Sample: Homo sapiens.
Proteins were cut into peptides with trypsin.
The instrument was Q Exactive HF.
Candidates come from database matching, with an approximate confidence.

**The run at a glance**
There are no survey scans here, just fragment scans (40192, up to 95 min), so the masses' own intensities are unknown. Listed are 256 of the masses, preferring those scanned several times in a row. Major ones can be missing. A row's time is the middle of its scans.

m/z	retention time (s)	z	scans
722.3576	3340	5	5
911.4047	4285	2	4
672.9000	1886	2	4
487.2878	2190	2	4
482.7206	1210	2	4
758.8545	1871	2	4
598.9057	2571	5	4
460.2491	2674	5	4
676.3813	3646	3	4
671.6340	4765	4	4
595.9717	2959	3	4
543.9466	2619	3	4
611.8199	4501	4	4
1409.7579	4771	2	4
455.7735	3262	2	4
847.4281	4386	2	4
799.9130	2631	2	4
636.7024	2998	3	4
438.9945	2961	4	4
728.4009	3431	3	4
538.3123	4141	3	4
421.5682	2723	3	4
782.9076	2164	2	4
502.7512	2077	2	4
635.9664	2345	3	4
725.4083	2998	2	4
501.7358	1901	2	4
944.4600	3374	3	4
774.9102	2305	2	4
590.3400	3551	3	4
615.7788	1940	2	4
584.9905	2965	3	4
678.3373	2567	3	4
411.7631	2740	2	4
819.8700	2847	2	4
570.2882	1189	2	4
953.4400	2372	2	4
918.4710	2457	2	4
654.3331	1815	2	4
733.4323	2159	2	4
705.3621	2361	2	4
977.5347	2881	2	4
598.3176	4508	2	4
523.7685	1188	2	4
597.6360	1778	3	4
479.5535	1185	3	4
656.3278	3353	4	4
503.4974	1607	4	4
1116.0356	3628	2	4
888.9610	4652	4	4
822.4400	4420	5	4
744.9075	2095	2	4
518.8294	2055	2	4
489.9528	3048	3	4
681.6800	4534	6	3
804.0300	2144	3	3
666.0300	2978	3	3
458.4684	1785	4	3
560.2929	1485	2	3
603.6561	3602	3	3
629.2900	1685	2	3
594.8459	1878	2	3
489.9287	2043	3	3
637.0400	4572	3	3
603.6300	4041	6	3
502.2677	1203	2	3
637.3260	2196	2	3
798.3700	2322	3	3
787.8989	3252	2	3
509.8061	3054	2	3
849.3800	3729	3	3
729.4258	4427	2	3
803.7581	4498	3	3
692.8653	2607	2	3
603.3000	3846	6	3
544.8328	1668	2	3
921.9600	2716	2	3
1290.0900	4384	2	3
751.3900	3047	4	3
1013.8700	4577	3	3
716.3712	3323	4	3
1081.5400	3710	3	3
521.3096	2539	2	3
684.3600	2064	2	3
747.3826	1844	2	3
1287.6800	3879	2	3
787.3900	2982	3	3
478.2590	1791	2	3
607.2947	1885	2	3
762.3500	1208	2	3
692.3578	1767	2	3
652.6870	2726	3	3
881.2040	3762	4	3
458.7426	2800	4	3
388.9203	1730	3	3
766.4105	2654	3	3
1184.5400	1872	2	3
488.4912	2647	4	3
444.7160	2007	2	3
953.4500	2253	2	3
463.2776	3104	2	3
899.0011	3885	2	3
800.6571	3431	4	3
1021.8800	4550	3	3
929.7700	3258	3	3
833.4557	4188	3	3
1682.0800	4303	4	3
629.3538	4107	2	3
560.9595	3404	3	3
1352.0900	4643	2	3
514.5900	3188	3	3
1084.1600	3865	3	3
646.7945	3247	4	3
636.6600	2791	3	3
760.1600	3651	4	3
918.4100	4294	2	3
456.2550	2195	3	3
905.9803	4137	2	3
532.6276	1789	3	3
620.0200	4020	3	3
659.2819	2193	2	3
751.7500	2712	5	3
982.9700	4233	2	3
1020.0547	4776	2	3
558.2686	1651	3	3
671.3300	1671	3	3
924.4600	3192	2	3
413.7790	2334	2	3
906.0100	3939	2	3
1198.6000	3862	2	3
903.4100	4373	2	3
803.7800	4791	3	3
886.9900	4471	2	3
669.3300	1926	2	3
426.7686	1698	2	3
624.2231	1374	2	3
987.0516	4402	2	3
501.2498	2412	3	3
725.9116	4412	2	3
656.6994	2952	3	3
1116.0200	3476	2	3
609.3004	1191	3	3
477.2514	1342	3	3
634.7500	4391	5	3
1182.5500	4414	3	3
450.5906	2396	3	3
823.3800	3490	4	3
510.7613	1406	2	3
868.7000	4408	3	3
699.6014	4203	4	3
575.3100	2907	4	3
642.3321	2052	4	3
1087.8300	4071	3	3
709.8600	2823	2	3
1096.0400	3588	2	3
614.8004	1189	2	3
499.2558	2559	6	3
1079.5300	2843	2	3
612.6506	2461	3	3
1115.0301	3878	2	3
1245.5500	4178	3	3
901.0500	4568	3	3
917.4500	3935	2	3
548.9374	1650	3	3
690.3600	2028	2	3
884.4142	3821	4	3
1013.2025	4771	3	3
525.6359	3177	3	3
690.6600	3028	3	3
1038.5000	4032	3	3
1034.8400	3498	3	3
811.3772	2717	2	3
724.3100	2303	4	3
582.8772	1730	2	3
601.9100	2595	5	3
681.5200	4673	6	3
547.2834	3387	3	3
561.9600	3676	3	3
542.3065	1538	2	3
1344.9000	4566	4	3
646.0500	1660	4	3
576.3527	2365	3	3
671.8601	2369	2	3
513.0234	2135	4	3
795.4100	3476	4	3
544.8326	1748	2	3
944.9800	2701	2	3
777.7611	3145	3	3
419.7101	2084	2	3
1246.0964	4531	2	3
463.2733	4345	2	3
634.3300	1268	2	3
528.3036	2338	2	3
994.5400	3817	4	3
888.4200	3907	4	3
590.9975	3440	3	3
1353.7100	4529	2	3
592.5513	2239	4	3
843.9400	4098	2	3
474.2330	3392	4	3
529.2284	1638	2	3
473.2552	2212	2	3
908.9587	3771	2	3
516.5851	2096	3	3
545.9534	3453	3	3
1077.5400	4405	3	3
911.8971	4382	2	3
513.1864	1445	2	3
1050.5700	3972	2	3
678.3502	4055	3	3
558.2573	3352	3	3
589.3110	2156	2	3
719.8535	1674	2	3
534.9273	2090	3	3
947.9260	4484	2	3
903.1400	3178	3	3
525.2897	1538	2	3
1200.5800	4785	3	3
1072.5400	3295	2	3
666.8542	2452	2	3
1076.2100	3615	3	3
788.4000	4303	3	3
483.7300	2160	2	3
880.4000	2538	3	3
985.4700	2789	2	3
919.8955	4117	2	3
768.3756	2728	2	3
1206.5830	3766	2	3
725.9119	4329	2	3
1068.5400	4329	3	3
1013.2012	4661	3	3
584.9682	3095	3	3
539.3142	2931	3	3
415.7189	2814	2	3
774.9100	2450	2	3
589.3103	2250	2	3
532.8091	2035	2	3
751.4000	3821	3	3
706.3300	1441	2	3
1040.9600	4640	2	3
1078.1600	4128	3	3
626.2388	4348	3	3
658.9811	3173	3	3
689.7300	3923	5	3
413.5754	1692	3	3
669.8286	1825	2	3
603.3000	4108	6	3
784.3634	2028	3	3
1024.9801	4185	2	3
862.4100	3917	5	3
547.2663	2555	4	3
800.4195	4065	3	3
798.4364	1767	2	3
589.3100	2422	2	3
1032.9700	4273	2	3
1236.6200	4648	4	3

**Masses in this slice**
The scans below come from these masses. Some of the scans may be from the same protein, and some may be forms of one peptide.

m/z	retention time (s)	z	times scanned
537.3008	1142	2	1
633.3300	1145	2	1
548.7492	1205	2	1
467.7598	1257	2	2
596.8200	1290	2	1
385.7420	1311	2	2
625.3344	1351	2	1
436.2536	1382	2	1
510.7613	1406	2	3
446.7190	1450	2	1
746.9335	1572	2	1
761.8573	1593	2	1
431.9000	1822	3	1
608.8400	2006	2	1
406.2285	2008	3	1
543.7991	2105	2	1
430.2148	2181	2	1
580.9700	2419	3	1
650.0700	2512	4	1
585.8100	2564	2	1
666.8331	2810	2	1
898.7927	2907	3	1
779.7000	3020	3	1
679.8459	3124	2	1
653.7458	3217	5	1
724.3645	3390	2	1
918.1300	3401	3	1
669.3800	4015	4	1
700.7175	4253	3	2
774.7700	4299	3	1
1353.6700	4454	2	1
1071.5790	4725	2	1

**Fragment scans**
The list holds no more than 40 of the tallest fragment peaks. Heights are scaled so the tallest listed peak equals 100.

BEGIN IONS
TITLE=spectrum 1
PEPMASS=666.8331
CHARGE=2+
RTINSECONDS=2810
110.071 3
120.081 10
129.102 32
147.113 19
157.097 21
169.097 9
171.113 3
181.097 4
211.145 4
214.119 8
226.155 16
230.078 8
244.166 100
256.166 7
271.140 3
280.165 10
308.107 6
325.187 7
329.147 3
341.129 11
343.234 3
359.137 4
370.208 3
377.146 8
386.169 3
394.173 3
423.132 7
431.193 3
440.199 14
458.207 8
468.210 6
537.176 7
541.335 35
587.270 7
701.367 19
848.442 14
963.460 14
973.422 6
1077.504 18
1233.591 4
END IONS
Candidate: VGVNDFC[Carbamidomethyl]PTVPK
Estimated probability: 99%
Fragment assignments: {"imm(F)": 120.081, "a2": 129.102, "y1": 147.113, "b2": 157.097, "internal VN": 214.119, "y2-H2O": 226.155, "internal ND": 230.078, "y2": 244.166, "b3": 256.166, "internal GVN": 271.140, "internal FC[Carbamidomethyl]": 308.107, "internal VND": 329.147, "internal C[Carbamidomethyl]PT-H2O": 341.129, "y3": 343.234, "internal C[Carbamidomethyl]PT": 359.137, "b4": 370.208, "internal NDF": 377.146, "internal GVND": 386.169, "internal DFC[Carbamidomethyl]": 423.132, "internal C[Carbamidomethyl]PTV": 458.207, "b5-NH3": 468.210, "internal NDFC[Carbamidomethyl]": 537.176, "y5": 541.335, "y6": 701.367, "y7": 848.442, "y8": 963.460, "y9": 1077.504, "y11": 1233.591}

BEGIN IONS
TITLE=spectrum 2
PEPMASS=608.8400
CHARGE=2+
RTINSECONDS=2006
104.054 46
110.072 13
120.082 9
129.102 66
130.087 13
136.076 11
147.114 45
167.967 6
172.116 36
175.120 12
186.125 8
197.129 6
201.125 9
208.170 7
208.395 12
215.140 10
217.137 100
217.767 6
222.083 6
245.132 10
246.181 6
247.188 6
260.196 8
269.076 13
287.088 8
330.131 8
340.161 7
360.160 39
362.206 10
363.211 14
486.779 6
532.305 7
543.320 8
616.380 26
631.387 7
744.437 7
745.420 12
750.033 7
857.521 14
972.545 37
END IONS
Candidate: MLDLQNNKIK
Estimated probability: 99%
Fragment assignments: {"imm(M)": 104.054, "y1-H2O": 129.102, "y1-NH3": 130.087, "y1": 147.114, "a2": 217.137, "b2": 245.132, "y2": 260.196, "b3": 360.160, "y8(2+)": 486.779, "y9(2+)": 543.320, "y5": 616.380, "y6": 744.437, "y7": 857.521, "y8": 972.545}

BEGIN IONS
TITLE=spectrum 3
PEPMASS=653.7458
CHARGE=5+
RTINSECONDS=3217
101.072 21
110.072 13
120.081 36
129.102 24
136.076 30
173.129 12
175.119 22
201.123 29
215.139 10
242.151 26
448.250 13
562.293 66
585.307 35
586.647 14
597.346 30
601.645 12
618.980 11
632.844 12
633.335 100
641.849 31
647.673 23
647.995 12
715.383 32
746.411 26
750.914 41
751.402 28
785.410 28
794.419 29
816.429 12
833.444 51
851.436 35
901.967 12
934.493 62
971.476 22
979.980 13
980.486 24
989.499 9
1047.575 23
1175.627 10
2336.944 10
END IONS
Candidate: RLDKFAAEHTIFASNTSSLQITSIANATTR
Estimated probability: 99%
Fragment assignments: {"imm(Q)": 101.072, "imm(H)": 110.072, "imm(F)": 120.081, "internal SL-CO": 173.129, "y1": 175.119, "internal SL": 201.123, "internal TI": 215.139, "internal LQ": 242.151, "y4": 448.250, "y5": 562.293, "b10(2+)": 585.307, "b16(3+)": 601.645, "b11-H2O(2+)": 632.844, "y6": 633.335, "b11(2+)": 641.849, "b12(2+)": 715.383, "y7": 746.411, "b13(2+)": 750.914, "b14-H2O(2+)": 785.410, "b14(2+)": 794.419, "y8-NH3": 816.429, "y8": 833.444, "b15(2+)": 851.436, "b16(2+)": 901.967, "y9": 934.493, "b18-H2O(2+)": 979.980, "b18-NH3(2+)": 980.486, "y10": 1047.575, "y11": 1175.627}

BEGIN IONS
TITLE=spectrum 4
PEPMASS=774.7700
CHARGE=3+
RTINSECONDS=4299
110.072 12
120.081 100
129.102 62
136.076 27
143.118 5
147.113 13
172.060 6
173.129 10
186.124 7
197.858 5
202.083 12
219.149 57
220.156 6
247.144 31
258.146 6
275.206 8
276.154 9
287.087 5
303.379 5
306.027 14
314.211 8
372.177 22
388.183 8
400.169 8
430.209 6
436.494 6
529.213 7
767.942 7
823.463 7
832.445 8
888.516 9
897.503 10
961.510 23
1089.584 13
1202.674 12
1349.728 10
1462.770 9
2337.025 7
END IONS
Candidate: VFSNVSIILFLNKTDLLEEK
Estimated probability: 90%
Fragment assignments: {"imm(F)": 120.081, "y1-H2O": 129.102, "y1": 147.113, "internal SN": 202.083, "a2": 219.149, "b2": 247.144, "y2-H2O": 258.146, "y2": 276.154, "internal LEE": 372.177, "internal SNVS": 388.183, "b4-H2O": 430.209, "y15(2+)": 888.516, "y9": 1089.584, "y10": 1202.674, "y11": 1349.728}

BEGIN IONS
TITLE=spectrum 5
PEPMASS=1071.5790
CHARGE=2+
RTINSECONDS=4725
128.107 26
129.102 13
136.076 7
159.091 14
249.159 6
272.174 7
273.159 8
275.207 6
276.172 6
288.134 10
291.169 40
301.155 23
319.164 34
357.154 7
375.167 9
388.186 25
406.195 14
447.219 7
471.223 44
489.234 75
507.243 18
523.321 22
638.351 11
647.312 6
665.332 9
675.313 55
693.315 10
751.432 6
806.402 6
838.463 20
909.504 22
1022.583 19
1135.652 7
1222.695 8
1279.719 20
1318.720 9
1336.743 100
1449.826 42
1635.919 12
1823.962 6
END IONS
Candidate: [Acetyl]-LYSTWIGGSILASLDTFKK
Estimated probability: 90%
Fragment assignments: {"a1": 128.107, "y1-H2O": 129.102, "imm(Y)": 136.076, "imm(W)": 159.091, "y2": 275.207, "internal TW": 288.134, "a2": 291.169, "b2-H2O": 301.155, "b2": 319.164, "internal STW-H2O": 357.154, "internal STW": 375.167, "b3-H2O": 388.186, "b3": 406.195, "b4-H2O": 489.234, "b4": 507.243, "y4": 523.321, "y5": 638.351, "b5-H2O": 675.313, "b5": 693.315, "y6": 751.432, "b6": 806.402, "y7": 838.463, "y8": 909.504, "y9": 1022.583, "y10": 1135.652, "y11": 1222.695, "y12": 1279.719, "y13-H2O": 1318.720, "y13": 1336.743, "y14": 1449.826, "y15": 1635.919, "y17": 1823.962}

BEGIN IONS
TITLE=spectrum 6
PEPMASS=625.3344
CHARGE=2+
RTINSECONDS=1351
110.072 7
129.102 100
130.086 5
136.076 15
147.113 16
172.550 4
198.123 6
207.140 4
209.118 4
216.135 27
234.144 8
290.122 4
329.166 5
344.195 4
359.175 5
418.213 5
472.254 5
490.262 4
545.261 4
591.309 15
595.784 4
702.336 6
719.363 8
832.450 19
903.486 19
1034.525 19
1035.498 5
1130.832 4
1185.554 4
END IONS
Candidate: SKMAIQTQQSK
Estimated probability: 99%
Fragment assignments: {"y1-H2O": 129.102, "y1-NH3": 130.086, "y1": 147.113, "b2-H2O": 198.123, "b2": 216.135, "y2": 234.144, "b3-H2O": 329.166, "y3-H2O": 344.195, "b4": 418.213, "y4-H2O": 472.254, "y4": 490.262, "y5": 591.309, "y6-NH3": 702.336, "y6": 719.363, "y7": 832.450, "y8": 903.486, "y9": 1034.525}

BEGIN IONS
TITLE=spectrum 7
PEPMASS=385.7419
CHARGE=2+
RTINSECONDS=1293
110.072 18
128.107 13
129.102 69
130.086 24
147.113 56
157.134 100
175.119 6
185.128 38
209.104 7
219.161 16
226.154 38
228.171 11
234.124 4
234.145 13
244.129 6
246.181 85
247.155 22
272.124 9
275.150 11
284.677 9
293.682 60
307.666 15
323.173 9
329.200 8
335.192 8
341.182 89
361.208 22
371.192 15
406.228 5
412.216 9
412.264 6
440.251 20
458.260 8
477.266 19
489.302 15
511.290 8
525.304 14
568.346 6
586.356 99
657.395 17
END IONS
Candidate: LAPKDVK
Estimated probability: 99%
Fragment assignments: {"y1-H2O": 129.102, "y1-NH3": 130.086, "y1": 147.113, "a2": 157.134, "b2": 185.128, "internal PK": 226.154, "y2-H2O": 228.171, "internal KD": 244.129, "y2": 246.181, "y5-H2O(2+)": 284.677, "y5(2+)": 293.682, "y6(2+)": 329.200, "internal PKD": 341.182, "y3": 361.208, "internal PKDV": 440.251, "y4": 489.302, "b5": 525.304, "y5-H2O": 568.346, "y5": 586.356, "y6": 657.395}

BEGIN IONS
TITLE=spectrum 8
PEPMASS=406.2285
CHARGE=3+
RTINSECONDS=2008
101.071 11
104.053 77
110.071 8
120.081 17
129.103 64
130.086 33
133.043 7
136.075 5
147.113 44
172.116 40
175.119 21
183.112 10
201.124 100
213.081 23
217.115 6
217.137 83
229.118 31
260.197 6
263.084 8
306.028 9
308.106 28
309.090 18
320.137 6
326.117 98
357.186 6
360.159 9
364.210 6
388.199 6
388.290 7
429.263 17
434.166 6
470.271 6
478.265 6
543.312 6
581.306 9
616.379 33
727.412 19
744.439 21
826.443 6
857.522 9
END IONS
Same neutral mass as scan 2, at another charge and at about the same time. Shared peaks include scan 2's b3, y1, y2, y5, y6, y7 and y9(2+).
Candidate: MLDLQNNKIK
Estimated probability: 99%
Fragment assignments: {"imm(Q)": 101.071, "imm(M)": 104.053, "y1-H2O": 129.103, "y1-NH3": 130.086, "y1": 147.113, "internal LD-CO": 201.124, "a2": 217.137, "internal LD": 229.118, "y2": 260.197, "internal NNK": 357.186, "b3": 360.159, "y6-NH3(2+)": 364.210, "y3": 388.290, "y7(2+)": 429.263, "internal NNKI": 470.271, "y8-NH3(2+)": 478.265, "y9(2+)": 543.312, "y5": 616.379, "y6-NH3": 727.412, "y6": 744.439, "y7": 857.522}

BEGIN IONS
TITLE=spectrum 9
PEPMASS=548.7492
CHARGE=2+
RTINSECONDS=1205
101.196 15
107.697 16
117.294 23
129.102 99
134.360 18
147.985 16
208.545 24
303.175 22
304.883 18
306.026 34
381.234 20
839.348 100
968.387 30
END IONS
Candidate: KEYEEDGAR
Estimated probability: 90%
Fragment assignments: {"y3": 303.175, "y7": 839.348, "y8": 968.387}

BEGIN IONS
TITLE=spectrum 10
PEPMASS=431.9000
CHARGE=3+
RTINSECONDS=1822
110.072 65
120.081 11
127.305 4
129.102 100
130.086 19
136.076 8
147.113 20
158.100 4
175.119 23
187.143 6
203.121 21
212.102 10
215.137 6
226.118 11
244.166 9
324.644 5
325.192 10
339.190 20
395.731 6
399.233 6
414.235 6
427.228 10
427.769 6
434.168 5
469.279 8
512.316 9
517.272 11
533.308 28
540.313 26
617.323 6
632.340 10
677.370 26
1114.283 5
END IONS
Candidate: [Acetyl]-VREIHLENNK
Estimated probability: 85%
Fragment assignments: {"imm(H)": 110.072, "y1-H2O": 129.102, "y1-NH3": 130.086, "y1": 147.113, "b5(2+)": 339.190, "b6(2+)": 395.731, "a3": 399.233, "b3": 427.228, "a4": 512.316, "b8(2+)": 517.272, "b4": 540.313, "y5": 617.323, "b5": 677.370}

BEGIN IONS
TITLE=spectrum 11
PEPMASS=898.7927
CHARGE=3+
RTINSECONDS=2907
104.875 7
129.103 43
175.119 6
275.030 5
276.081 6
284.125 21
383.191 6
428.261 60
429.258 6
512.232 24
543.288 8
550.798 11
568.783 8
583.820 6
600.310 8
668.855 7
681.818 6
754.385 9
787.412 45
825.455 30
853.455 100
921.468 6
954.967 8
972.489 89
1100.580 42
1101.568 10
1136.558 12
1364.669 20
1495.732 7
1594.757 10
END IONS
Candidate: RTEGVGPGVPGEVEMVKGQPFDVGPR
Estimated probability: 90%
Fragment assignments: {"y1": 175.119, "internal PGE": 284.125, "internal VPGE": 383.191, "y4": 428.261, "internal PGEVE": 512.232, "b5": 543.288, "y10(2+)": 550.798, "b12(2+)": 568.783, "b6": 600.310, "b8": 754.385, "y7": 787.412, "a9": 825.455, "b9": 853.455, "y17(2+)": 921.468, "y9": 972.489, "y10": 1100.580, "b12": 1136.558, "b14": 1364.669, "b15": 1495.732}

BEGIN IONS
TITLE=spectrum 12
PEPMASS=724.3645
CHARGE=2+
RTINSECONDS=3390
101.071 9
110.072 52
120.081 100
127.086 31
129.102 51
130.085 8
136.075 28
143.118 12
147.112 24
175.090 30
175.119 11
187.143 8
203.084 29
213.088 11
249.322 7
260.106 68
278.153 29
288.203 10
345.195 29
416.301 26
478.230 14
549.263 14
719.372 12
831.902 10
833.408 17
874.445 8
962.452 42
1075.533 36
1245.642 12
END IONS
Candidate: AMGLLENGLAAEMK
Estimated probability: 99%
Fragment assignments: {"y1-H2O": 129.102, "y1-NH3": 130.085, "y1": 147.112, "a2": 175.090, "b2": 203.084, "b3": 260.106, "y2": 278.153, "y4": 478.230, "y5": 549.263, "y7": 719.372, "y8": 833.408, "y9": 962.452, "y10": 1075.533, "y12": 1245.642}

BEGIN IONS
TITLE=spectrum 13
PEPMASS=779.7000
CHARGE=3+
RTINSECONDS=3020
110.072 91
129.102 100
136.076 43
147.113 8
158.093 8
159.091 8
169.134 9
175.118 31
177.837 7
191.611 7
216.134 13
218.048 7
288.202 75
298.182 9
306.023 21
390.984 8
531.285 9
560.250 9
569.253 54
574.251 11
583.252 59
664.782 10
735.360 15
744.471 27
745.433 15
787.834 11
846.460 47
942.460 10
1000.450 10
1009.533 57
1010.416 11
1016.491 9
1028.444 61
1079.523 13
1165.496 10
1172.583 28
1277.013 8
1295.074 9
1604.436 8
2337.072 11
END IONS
Candidate: [Gln->pyro-Glu]-QGPGPSRDYSHYYTTIQDLR
Estimated probability: 90%
Fragment assignments: {"imm(H)": 110.072, "imm(Y)": 136.076, "y1-NH3": 158.093, "y1": 175.118, "y2": 288.202, "y4": 531.285, "b11-H2O(2+)": 574.251, "b11(2+)": 583.252, "b12(2+)": 664.782, "b14-H2O(2+)": 787.834, "y7": 846.460, "a10": 1000.450, "y8": 1009.533, "b10-H2O": 1010.416, "b10": 1028.444, "b11": 1165.496, "y9": 1172.583, "p": 2337.072}

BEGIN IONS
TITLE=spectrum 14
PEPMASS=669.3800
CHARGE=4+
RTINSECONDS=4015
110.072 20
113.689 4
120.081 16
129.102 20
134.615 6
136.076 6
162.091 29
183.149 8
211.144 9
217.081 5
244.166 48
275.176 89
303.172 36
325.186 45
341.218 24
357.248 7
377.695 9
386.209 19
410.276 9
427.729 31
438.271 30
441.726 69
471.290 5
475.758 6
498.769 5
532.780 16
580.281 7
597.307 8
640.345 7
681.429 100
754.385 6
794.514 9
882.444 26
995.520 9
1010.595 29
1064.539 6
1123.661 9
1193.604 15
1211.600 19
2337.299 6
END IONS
Candidate: [Delta:H(2)C(2)]-LYLSHNQLSEIPLNLPKSLAELR
Estimated probability: 35%
Fragment assignments: {"imm(H)": 110.072, "imm(Y)": 136.076, "internal IP-CO": 183.149, "internal IP": 211.144, "internal SE": 217.081, "a2": 275.176, "b2": 303.172, "internal PLN": 325.186, "internal LNL": 341.218, "b6(2+)": 377.695, "internal IPLN": 438.271, "b7(2+)": 441.726, "b9-H2O(2+)": 532.780, "b10-H2O(2+)": 597.307, "b5": 640.345, "b6": 754.385, "b7": 882.444, "b8": 995.520, "b9-H2O": 1064.539, "b10-H2O": 1193.604, "b10": 1211.600}

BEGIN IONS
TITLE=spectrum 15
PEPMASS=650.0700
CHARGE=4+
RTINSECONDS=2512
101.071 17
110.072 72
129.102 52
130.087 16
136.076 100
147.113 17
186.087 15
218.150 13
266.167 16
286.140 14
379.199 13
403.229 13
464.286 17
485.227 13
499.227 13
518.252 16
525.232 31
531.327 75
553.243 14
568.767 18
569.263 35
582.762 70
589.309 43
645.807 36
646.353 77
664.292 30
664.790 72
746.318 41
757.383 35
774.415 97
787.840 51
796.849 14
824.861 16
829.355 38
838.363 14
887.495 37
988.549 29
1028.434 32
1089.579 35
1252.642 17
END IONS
Candidate: QGPGPSRDYSHYYTTIQDLRDK
Estimated probability: 90%
Fragment assignments: {"a1": 101.071, "imm(H)": 110.072, "y1-H2O": 129.102, "y1-NH3": 130.087, "imm(Y)": 136.076, "y1": 147.113, "b2": 186.087, "y4(2+)": 266.167, "y6-NH3(2+)": 379.199, "y4": 531.327, "b11-H2O(2+)": 582.762, "p-NH3(4+)": 645.807, "y5": 646.353, "b12-H2O(2+)": 664.292, "b12-NH3(2+)": 664.790, "b13-NH3(2+)": 746.318, "y6-NH3": 757.383, "y6": 774.415, "b14-NH3(2+)": 796.849, "y7": 887.495, "y8": 988.549, "b10-NH3": 1028.434, "y9": 1089.579, "y10": 1252.642}

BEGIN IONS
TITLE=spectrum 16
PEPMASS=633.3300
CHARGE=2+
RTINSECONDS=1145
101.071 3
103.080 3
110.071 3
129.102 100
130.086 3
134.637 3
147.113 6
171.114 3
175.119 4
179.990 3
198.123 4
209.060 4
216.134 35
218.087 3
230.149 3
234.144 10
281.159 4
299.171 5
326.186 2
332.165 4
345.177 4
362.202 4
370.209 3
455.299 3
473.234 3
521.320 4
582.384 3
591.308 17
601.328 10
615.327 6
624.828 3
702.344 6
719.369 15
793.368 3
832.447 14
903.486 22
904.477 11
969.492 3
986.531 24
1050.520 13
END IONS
Against scan 6, this peptide measures about 15.99 Da heavier. Recurring here: scan 6's b2, y1, y2, y5, y6, y7 and y8. Shifted by that mass: that scan's y9 to 1050.520.
Candidate: SKM[Oxidation]AIQTQQSK
Estimated probability: 99%
Fragment assignments: {"imm(Q)": 101.071, "y1-H2O": 129.102, "y1-NH3": 130.086, "y1": 147.113, "b2-H2O": 198.123, "b2": 216.134, "y2": 234.144, "b3-CH4SO": 299.171, "internal M[Oxidation]AI": 332.165, "y3-NH3": 345.177, "y3": 362.202, "b4-CH4SO": 370.209, "y4-NH3": 473.234, "y5": 591.308, "p-CH4SO(2+)": 601.328, "y6-NH3": 702.344, "y6": 719.369, "y7": 832.447, "y8": 903.486, "y9-CH4SO": 986.531, "y9": 1050.520}

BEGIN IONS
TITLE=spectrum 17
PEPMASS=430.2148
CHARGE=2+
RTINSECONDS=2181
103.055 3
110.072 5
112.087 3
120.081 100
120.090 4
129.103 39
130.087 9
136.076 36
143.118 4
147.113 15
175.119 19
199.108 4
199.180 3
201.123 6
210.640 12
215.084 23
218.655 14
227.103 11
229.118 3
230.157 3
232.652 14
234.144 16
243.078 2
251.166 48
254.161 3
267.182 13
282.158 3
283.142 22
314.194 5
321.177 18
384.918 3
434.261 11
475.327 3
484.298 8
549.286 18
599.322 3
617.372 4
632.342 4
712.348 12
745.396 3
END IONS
Candidate: FYDLSSK
Estimated probability: 99%
Fragment assignments: {"imm(F)": 120.081, "y1-H2O": 129.103, "y1-NH3": 130.087, "imm(Y)": 136.076, "y1": 147.113, "internal LS": 201.123, "internal DL": 229.118, "y2": 234.144, "a2": 283.142, "y3": 321.177, "y4": 434.261, "y5": 549.286, "y6": 712.348}

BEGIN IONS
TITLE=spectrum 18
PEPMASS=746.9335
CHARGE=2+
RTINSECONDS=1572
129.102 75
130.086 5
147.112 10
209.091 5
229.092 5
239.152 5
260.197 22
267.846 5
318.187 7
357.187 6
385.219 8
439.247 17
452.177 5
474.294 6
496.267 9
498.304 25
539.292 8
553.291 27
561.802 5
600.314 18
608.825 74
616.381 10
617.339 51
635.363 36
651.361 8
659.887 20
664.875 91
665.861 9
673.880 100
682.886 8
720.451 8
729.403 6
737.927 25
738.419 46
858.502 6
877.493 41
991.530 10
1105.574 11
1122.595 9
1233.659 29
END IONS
Candidate: VREIHLENNKLK
Estimated probability: 99%
Fragment assignments: {"y1-H2O": 129.102, "y1-NH3": 130.086, "y1": 147.112, "internal NN": 229.092, "b2-NH3": 239.152, "y2": 260.197, "internal NNK": 357.187, "b3": 385.219, "b7(2+)": 439.247, "b8(2+)": 496.267, "b4": 498.304, "b9(2+)": 553.291, "b10-NH3(2+)": 608.825, "y5": 616.381, "b10(2+)": 617.339, "b5": 635.363, "b11-H2O(2+)": 664.875, "b11(2+)": 673.880, "p-H2O(2+)": 737.927, "p-NH3(2+)": 738.419, "y7": 858.502, "b7": 877.493, "b8": 991.530, "b9": 1105.574, "b10": 1233.659}

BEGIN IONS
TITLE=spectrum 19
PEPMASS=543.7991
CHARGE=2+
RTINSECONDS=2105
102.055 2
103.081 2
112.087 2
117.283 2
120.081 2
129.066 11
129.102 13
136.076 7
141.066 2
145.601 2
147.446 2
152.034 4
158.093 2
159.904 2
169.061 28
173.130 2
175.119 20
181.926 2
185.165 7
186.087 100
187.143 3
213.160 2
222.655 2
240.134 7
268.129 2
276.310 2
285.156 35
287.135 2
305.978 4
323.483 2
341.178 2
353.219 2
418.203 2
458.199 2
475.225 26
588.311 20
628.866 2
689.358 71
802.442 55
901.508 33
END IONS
Candidate: QGVDIEAARK
Estimated probability: 40%
Alternatives: QGVIDEAARK, probability 20%
The order of two neighbouring residues is in doubt.
Fragment assignments under the best match: {"imm(E)": 102.055, "imm(R-NH3)": 112.087, "y1-H2O": 129.102, "a2": 158.093, "b2-NH3": 169.061, "b2": 186.087, "b3-NH3": 268.129, "b3": 285.156, "y7": 802.442, "y8": 901.508}

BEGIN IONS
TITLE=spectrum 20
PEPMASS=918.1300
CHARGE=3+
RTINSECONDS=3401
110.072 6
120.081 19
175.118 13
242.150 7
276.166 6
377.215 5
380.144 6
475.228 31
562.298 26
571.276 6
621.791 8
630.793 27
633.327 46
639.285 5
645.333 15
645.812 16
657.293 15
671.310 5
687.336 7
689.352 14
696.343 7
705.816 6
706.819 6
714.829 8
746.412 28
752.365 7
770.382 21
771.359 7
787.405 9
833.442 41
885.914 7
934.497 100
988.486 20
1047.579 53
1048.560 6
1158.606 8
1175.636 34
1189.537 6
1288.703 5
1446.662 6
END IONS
Relative to scan 3, the neutral mass is about 512.32 Da lighter. The peaks in common include scan 3's y1, y5, y6, y7, y8, y9, y10 and y11. Shifted by that mass, divided by the ion's charge: scan 3's b16(2+) to 645.812 (b12(2+) here).
Candidate: FAAEHTIFASNTSSLQITSIANATTR
Estimated probability: 90%
Fragment assignments: {"imm(H)": 110.072, "imm(F)": 120.081, "y1": 175.118, "internal LQ": 242.150, "y2": 276.166, "y3": 377.215, "y5": 562.298, "y6": 633.327, "b6-H2O": 639.285, "b12(2+)": 645.812, "b6": 657.293, "y7": 746.412, "b7-H2O": 752.365, "b7": 770.382, "y8": 833.442, "y9": 934.497, "b9": 988.486, "y10": 1047.579, "y20(2+)": 1048.560, "y11-NH3": 1158.606, "y11": 1175.636, "y12": 1288.703, "b14-H2O": 1446.662}

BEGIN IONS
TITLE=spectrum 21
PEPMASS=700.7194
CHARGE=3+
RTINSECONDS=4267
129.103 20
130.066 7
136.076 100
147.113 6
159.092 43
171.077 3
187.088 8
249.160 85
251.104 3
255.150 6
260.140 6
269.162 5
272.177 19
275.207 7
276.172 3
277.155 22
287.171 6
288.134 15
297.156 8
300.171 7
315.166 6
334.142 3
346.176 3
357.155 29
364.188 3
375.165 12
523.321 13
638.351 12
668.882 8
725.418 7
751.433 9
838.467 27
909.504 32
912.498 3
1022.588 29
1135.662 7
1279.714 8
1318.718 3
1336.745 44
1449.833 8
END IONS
Against scan 5, this peptide measures about 42.01 Da lighter. Recurring here: that scan's y6, y7, y8, y9, y10, y12, y13 and y14. Shifted by that mass: scan 5's b2 to 277.155, b3 to 364.188.
Candidate: LYSTWIGGSILASLDTFKK
Estimated probability: 99%
Fragment assignments: {"y1-H2O": 129.103, "imm(Y)": 136.076, "y1": 147.113, "imm(W)": 159.092, "a2": 249.160, "internal YS": 251.104, "internal TW-CO": 260.140, "internal WI-CO": 272.177, "y2": 275.207, "internal FK": 276.172, "b2": 277.155, "internal TW": 288.134, "internal WI": 300.171, "internal IGGS": 315.166, "b3-H2O": 346.176, "internal STW-H2O": 357.155, "b3": 364.188, "internal STW": 375.165, "y4": 523.321, "y5": 638.351, "y13(2+)": 668.882, "y14(2+)": 725.418, "y6": 751.433, "y7": 838.467, "y8": 909.504, "y17(2+)": 912.498, "y9": 1022.588, "y10": 1135.662, "y12": 1279.714, "y13": 1336.745, "y14": 1449.833}

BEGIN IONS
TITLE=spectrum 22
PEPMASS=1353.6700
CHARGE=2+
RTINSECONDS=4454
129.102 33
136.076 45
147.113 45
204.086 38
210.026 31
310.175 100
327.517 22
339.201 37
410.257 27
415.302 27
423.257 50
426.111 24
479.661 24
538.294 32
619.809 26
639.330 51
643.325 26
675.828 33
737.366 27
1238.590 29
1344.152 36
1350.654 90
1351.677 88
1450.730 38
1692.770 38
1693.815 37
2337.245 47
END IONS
Candidate: ASTLEAMRDVYIVQ[Deamidated]DLMETDLYK as its M+1 isotope
Estimated probability: 55%
Alternatives: ASTLEAMRDVYIVQDLMETDLYK as its M+2 isotope, probability 30%
A deamidated peptide is hard to tell from a heavier isotope of the unmodified one.
Fragment assignments under the best match: {"y1-H2O": 129.102, "imm(Y)": 136.076, "y1": 147.113, "y2": 310.175, "y3": 423.257, "y4": 538.294, "y5": 639.330, "b12(2+)": 675.828, "p-H2O(2+)": 1344.152, "b12": 1350.654, "y12-H2O": 1450.730, "b15": 1693.815}

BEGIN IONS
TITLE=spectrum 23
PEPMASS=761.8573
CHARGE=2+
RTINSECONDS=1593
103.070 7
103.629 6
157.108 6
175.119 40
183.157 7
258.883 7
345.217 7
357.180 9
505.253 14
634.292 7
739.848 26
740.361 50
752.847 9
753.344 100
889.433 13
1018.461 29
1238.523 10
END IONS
Candidate: RQLTC[Carbamidomethyl]TEEMAQR
Estimated probability: 90%
Fragment assignments: {"y1-H2O": 157.108, "y1": 175.119, "y4": 505.253, "y5": 634.292, "p-H2O(2+)": 752.847, "p-NH3(2+)": 753.344, "b8": 1018.461}

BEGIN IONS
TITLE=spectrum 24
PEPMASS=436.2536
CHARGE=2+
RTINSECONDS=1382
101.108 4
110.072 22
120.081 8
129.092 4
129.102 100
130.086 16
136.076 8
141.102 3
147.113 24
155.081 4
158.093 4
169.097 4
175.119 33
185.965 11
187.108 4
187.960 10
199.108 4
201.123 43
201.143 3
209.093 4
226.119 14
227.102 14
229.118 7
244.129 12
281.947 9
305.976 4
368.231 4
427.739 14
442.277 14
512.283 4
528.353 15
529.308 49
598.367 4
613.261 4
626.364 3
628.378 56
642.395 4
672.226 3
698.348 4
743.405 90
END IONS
Candidate: KDVSGPLR
Estimated probability: 99%
Fragment assignments: {"a1": 101.108, "internal GP": 155.081, "y1-NH3": 158.093, "internal VS-H2O": 169.097, "y1": 175.119, "internal VS": 187.108, "b2-H2O": 226.119, "b2-NH3": 227.102, "b2": 244.129, "y3-NH3": 368.231, "p-NH3(2+)": 427.739, "y4": 442.277, "y5-NH3": 512.283, "y5": 529.308, "y6": 628.378, "y7": 743.405}

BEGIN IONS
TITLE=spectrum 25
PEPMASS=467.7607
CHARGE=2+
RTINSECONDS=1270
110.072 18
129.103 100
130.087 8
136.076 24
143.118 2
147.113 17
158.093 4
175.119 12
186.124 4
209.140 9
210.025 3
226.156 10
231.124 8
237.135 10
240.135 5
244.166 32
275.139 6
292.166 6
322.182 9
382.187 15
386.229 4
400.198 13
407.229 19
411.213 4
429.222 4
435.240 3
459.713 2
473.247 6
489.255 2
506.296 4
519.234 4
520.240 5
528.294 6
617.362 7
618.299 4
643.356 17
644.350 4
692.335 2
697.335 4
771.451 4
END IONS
Candidate: YKHVYPK
Estimated probability: 99%
Fragment assignments: {"imm(H)": 110.072, "y1-H2O": 129.103, "y1-NH3": 130.087, "imm(Y)": 136.076, "y1": 147.113, "internal HV-CO": 209.140, "y2-H2O": 226.156, "internal HV": 237.135, "y2": 244.166, "b2-NH3": 275.139, "b2": 292.166, "y5(2+)": 322.182, "y6(2+)": 386.229, "internal HVY": 400.198, "y3": 407.229, "b3-H2O": 411.213, "b3": 429.222, "y4": 506.296, "b4": 528.294, "y5": 643.356, "y6": 771.451}

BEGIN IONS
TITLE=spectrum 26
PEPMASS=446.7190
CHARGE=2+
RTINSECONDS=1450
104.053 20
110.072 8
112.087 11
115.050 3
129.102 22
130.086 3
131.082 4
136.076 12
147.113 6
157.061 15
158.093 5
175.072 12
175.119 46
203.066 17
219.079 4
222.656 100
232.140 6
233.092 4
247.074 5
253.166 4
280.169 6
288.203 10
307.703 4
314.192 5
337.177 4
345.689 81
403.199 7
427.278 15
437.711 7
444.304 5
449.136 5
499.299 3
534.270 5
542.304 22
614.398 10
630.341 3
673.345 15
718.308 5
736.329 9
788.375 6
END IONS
Candidate: SDMDLRR
Estimated probability: 99%
Fragment assignments: {"imm(M)": 104.053, "imm(R-NH3)": 112.087, "y1-NH3": 158.093, "a2": 175.072, "y1": 175.119, "b2": 203.066, "internal DM-CO": 219.079, "internal DM": 247.074, "y4(2+)": 280.169, "y2-NH3": 314.192, "y5-NH3(2+)": 337.177, "y5(2+)": 345.689, "y6(2+)": 403.199, "y3-NH3": 427.278, "p-H2O(2+)": 437.711, "y3": 444.304, "b4": 449.136, "y4-NH3": 542.304, "y5-NH3": 673.345, "y6-NH3": 788.375}

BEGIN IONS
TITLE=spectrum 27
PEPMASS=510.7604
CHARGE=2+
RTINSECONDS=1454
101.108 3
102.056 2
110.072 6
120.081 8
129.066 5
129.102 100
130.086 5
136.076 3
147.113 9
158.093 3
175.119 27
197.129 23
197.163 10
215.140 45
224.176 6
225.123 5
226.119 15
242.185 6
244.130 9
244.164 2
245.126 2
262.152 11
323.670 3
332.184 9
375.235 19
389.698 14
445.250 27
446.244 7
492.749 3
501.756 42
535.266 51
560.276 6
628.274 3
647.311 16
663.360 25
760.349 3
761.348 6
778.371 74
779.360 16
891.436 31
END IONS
Candidate: EIDKC[Carbamidomethyl]LSR
Estimated probability: 99%
Fragment assignments: {"imm(K)": 101.108, "a1": 102.056, "y1-NH3": 158.093, "y1": 175.119, "a2": 215.140, "b2-H2O": 225.123, "internal DK": 244.130, "y2-NH3": 245.126, "y2": 262.152, "y5-NH3(2+)": 323.670, "y5(2+)": 332.184, "y3": 375.235, "y6(2+)": 389.698, "y7(2+)": 446.244, "p-H2O(2+)": 501.756, "y4": 535.266, "b5-H2O": 628.274, "y5": 663.360}

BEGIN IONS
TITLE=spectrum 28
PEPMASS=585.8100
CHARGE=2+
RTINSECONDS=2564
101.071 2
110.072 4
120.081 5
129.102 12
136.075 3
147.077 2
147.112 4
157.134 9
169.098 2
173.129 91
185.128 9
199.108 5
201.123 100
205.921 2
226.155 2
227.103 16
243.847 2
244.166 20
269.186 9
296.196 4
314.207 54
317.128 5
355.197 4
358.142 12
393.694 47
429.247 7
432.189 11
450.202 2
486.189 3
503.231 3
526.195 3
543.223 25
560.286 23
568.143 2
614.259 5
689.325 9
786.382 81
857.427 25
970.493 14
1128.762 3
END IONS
Candidate: SLLAPEMGQPK
Estimated probability: 90%
Fragment assignments: {"imm(Q)": 101.071, "y1-H2O": 129.102, "y1": 147.112, "internal LA-CO": 157.134, "internal AP": 169.098, "a2": 173.129, "internal LA": 185.128, "internal PE-CO": 199.108, "b2": 201.123, "y2-H2O": 226.155, "internal PE": 227.103, "y2": 244.166, "b3-H2O": 296.196, "b3": 314.207, "internal MGQ": 317.128, "y3-NH3": 355.197, "internal PEM": 358.142, "y7(2+)": 393.694, "y4": 429.247, "internal PEMGQ": 543.223, "y5": 560.286, "y6": 689.325, "y7": 786.382, "y8": 857.427, "y9": 970.493}

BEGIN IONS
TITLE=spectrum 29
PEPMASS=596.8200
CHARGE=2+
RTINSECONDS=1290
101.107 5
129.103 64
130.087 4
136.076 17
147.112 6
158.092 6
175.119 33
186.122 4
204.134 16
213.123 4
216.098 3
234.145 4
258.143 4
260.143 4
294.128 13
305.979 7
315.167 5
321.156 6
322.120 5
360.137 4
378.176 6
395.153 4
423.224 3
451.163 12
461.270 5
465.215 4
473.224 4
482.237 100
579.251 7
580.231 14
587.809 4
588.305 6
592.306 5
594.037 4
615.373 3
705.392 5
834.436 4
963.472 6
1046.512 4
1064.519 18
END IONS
Candidate: KTEEIMKEGK
Estimated probability: 90%
Fragment assignments: {"a1": 101.107, "y1-H2O": 129.103, "y1-NH3": 130.087, "y1": 147.112, "y2-H2O": 186.122, "y2": 204.134, "b2-NH3": 213.123, "internal KE": 258.143, "internal MK": 260.143, "y3-H2O": 315.167, "internal TEE": 360.137, "y4": 461.270, "internal TEEI": 473.224, "y8(2+)": 482.237, "p-H2O(2+)": 587.809, "p-NH3(2+)": 588.305, "y5": 592.306, "y6": 705.392, "y7": 834.436, "y8": 963.472, "b9": 1046.512, "y9": 1064.519}

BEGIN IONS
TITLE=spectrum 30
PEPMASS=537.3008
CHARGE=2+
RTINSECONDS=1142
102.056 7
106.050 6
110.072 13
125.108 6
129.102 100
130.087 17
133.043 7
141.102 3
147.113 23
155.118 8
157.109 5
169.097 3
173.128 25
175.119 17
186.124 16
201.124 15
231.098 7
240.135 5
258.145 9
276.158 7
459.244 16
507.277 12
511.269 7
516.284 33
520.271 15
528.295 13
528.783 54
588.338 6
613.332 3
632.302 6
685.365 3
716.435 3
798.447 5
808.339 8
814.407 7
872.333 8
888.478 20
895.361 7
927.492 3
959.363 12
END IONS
Candidate: GKGDKAQIEK
Estimated probability: 99%
Fragment assignments: {"imm(E)": 102.056, "y1-H2O": 129.102, "y1-NH3": 130.087, "y1": 147.113, "b2-NH3": 169.097, "b2": 186.124, "y2-H2O": 258.145, "y2": 276.158, "p-H2O(2+)": 528.295, "p-NH3(2+)": 528.783, "y5": 588.338, "b7": 685.365, "y6": 716.435, "b8": 798.447, "y8": 888.478, "b9": 927.492}

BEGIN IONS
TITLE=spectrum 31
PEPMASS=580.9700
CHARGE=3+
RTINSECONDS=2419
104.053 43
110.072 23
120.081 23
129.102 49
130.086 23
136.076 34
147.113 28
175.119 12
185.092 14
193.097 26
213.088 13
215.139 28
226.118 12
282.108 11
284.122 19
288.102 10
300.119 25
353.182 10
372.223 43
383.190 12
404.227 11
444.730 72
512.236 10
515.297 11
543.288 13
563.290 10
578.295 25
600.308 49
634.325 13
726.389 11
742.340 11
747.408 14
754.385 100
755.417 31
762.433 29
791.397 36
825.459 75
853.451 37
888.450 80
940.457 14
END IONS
Against scan 11, the neutral mass is about 953.47 Da lighter. Recurring here: that scan's b5, b6, b8 and b9. Moved by the same mass, divided by the ion's charge: scan 11's y10 to 147.113 (y1 here), y17(2+) to 444.730 (y8(2+) here).
Candidate: RTEGVGPGVPGEVEMVK
Estimated probability: 90%
Fragment assignments: {"imm(M)": 104.053, "y1-H2O": 129.102, "y1-NH3": 130.086, "y1": 147.113, "internal PGE": 284.122, "internal VPGE": 383.190, "y8(2+)": 444.730, "internal PGEVE": 512.236, "a5": 515.297, "b5": 543.288, "b6": 600.308, "a8": 726.389, "b8": 754.385, "y7": 791.397, "a9": 825.459, "b9": 853.451, "y8": 888.450}

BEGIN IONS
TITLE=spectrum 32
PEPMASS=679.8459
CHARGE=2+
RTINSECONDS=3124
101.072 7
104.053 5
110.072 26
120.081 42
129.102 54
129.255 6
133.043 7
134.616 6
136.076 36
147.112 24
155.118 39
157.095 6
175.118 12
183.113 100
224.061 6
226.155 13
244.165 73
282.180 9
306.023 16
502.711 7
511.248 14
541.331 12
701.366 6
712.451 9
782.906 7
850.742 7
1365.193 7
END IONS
Relative to scan 1, the neutral mass is about 26.03 Da heavier. Shared peaks include scan 1's y1, y2, y5 and y6.
Candidate: [Delta:H(2)C(2)]-VGVNDFC[Carbamidomethyl]PTVPK
Estimated probability: 85%
Fragment assignments: {"imm(F)": 120.081, "y1-H2O": 129.102, "imm(C(cam))": 133.043, "y1": 147.112, "a2": 155.118, "b2": 183.113, "y2-H2O": 226.155, "y2": 244.165, "b3": 282.180, "b5": 511.248, "y5": 541.331, "y6": 701.366}

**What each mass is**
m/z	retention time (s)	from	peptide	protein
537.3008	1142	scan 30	GKGDKAQIEK	HSPD1
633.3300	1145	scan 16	SKM[Oxidation]AIQTQQSK	TOMM40
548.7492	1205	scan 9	KEYEEDGAR	ACTR1A
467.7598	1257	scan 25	YKHVYPK	NUDT19
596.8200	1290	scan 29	KTEEIMKEGK	NUDT19
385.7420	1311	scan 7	LAPKDVK	ACTR1A
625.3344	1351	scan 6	SKMAIQTQQSK	TOMM40
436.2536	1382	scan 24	KDVSGPLR	NHERF2
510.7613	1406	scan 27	EIDKC[Carbamidomethyl]LSR	GNA13
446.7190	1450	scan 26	SDMDLRR	ACTR1A (or a close relative)
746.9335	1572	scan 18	VREIHLENNKLK	ASPN
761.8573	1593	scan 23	RQLTC[Carbamidomethyl]TEEMAQR	NHERF2
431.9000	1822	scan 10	[Acetyl]-VREIHLENNK	ASPN
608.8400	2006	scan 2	MLDLQNNKIK	ASPN
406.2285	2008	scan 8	MLDLQNNKIK	ASPN
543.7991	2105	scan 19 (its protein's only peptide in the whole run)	QGVDIEAARK (only a guess)	PPP1R12A, if the peptide is right (rests on one peptide)
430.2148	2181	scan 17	FYDLSSK	PSMD13
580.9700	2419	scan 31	RTEGVGPGVPGEVEMVK	MAPK3
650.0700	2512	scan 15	QGPGPSRDYSHYYTTIQDLRDK	KRT19 (or a close relative)
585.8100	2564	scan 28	SLLAPEMGQPK	BSND
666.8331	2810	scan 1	VGVNDFC[Carbamidomethyl]PTVPK	ASPN
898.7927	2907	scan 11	RTEGVGPGVPGEVEMVKGQPFDVGPR	MAPK3
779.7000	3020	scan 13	[Gln->pyro-Glu]-QGPGPSRDYSHYYTTIQDLR	KRT19 (or a close relative)
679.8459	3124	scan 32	[Delta:H(2)C(2)]-VGVNDFC[Carbamidomethyl]PTVPK	ASPN
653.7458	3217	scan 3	RLDKFAAEHTIFASNTSSLQITSIANATTR	HADH
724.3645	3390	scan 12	AMGLLENGLAAEMK	BSND
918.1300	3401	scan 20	FAAEHTIFASNTSSLQITSIANATTR	HADH
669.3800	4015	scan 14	[Delta:H(2)C(2)]-LYLSHNQLSEIPLNLPKSLAELR (only a guess)	ASPN, if the peptide is right
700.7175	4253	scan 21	LYSTWIGGSILASLDTFKK	ACTR1A (or a close relative)
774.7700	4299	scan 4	VFSNVSIILFLNKTDLLEEK	GNA13
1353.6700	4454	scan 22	ASTLEAMRDVYIVQ[Deamidated]DLMETDLYK as its M+1 isotope (uncertain)	MAPK3
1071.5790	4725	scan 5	[Acetyl]-LYSTWIGGSILASLDTFKK	ACTR1A (or a close relative)

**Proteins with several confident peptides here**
- Scans 1, 2, 8, 10, 18 and 32: 4 peptides of Asporin (ASPN, Q9BXN1). These scans cover residues 106-115, 291-302 and 327-338 of its 380 residues. Scan 14 may belong here too.
- Scans 3 and 20: 2 peptides of Hydroxyacyl-coenzyme A dehydrogenase, mitochondrial (HADH, Q16836). These scans cover residues 133-162 of its 314 residues.
- Scans 4 and 27: 2 peptides of Guanine nucleotide-binding protein subunit alpha-13 (GNA13, Q14344). These scans cover residues 33-40 and 280-299 of its 377 residues.
- Scans 5, 7, 9, 21 and 26: 4 peptides of Alpha-centractin (ACTR1A, P61163). These scans cover residues 286-292, 321-327, 337-355 and 361-369 of its 376 residues. 2 of the peptides could also come from a close relative.
- Scans 11, 22 and 31: 3 peptides of Mitogen-activated protein kinase 3 (MAPK3, P27361). These scans cover residues 16-41 and 109-131 of its 379 residues.
- Scans 12 and 28: 2 peptides of Barttin (BSND, Q8WZ55). These scans cover residues 77-90 and 130-140 of its 320 residues.
- Scans 13 and 15: 2 peptides of Keratin, type I cytoskeletal 19 (KRT19, P08727). These scans cover residues 119-140 of its 400 residues.
- Scans 23 and 24: 2 peptides of Na(+)/H(+) exchange regulatory cofactor NHE-RF2 (NHERF2, Q15599). These scans cover residues 99-110 and 138-145 of its 337 residues.
- Scans 25 and 29: 2 peptides of Acyl-coenzyme A diphosphatase NUDT19 (NUDT19, A8MXV4). These scans cover residues 328-337 and 360-366 of its 375 residues.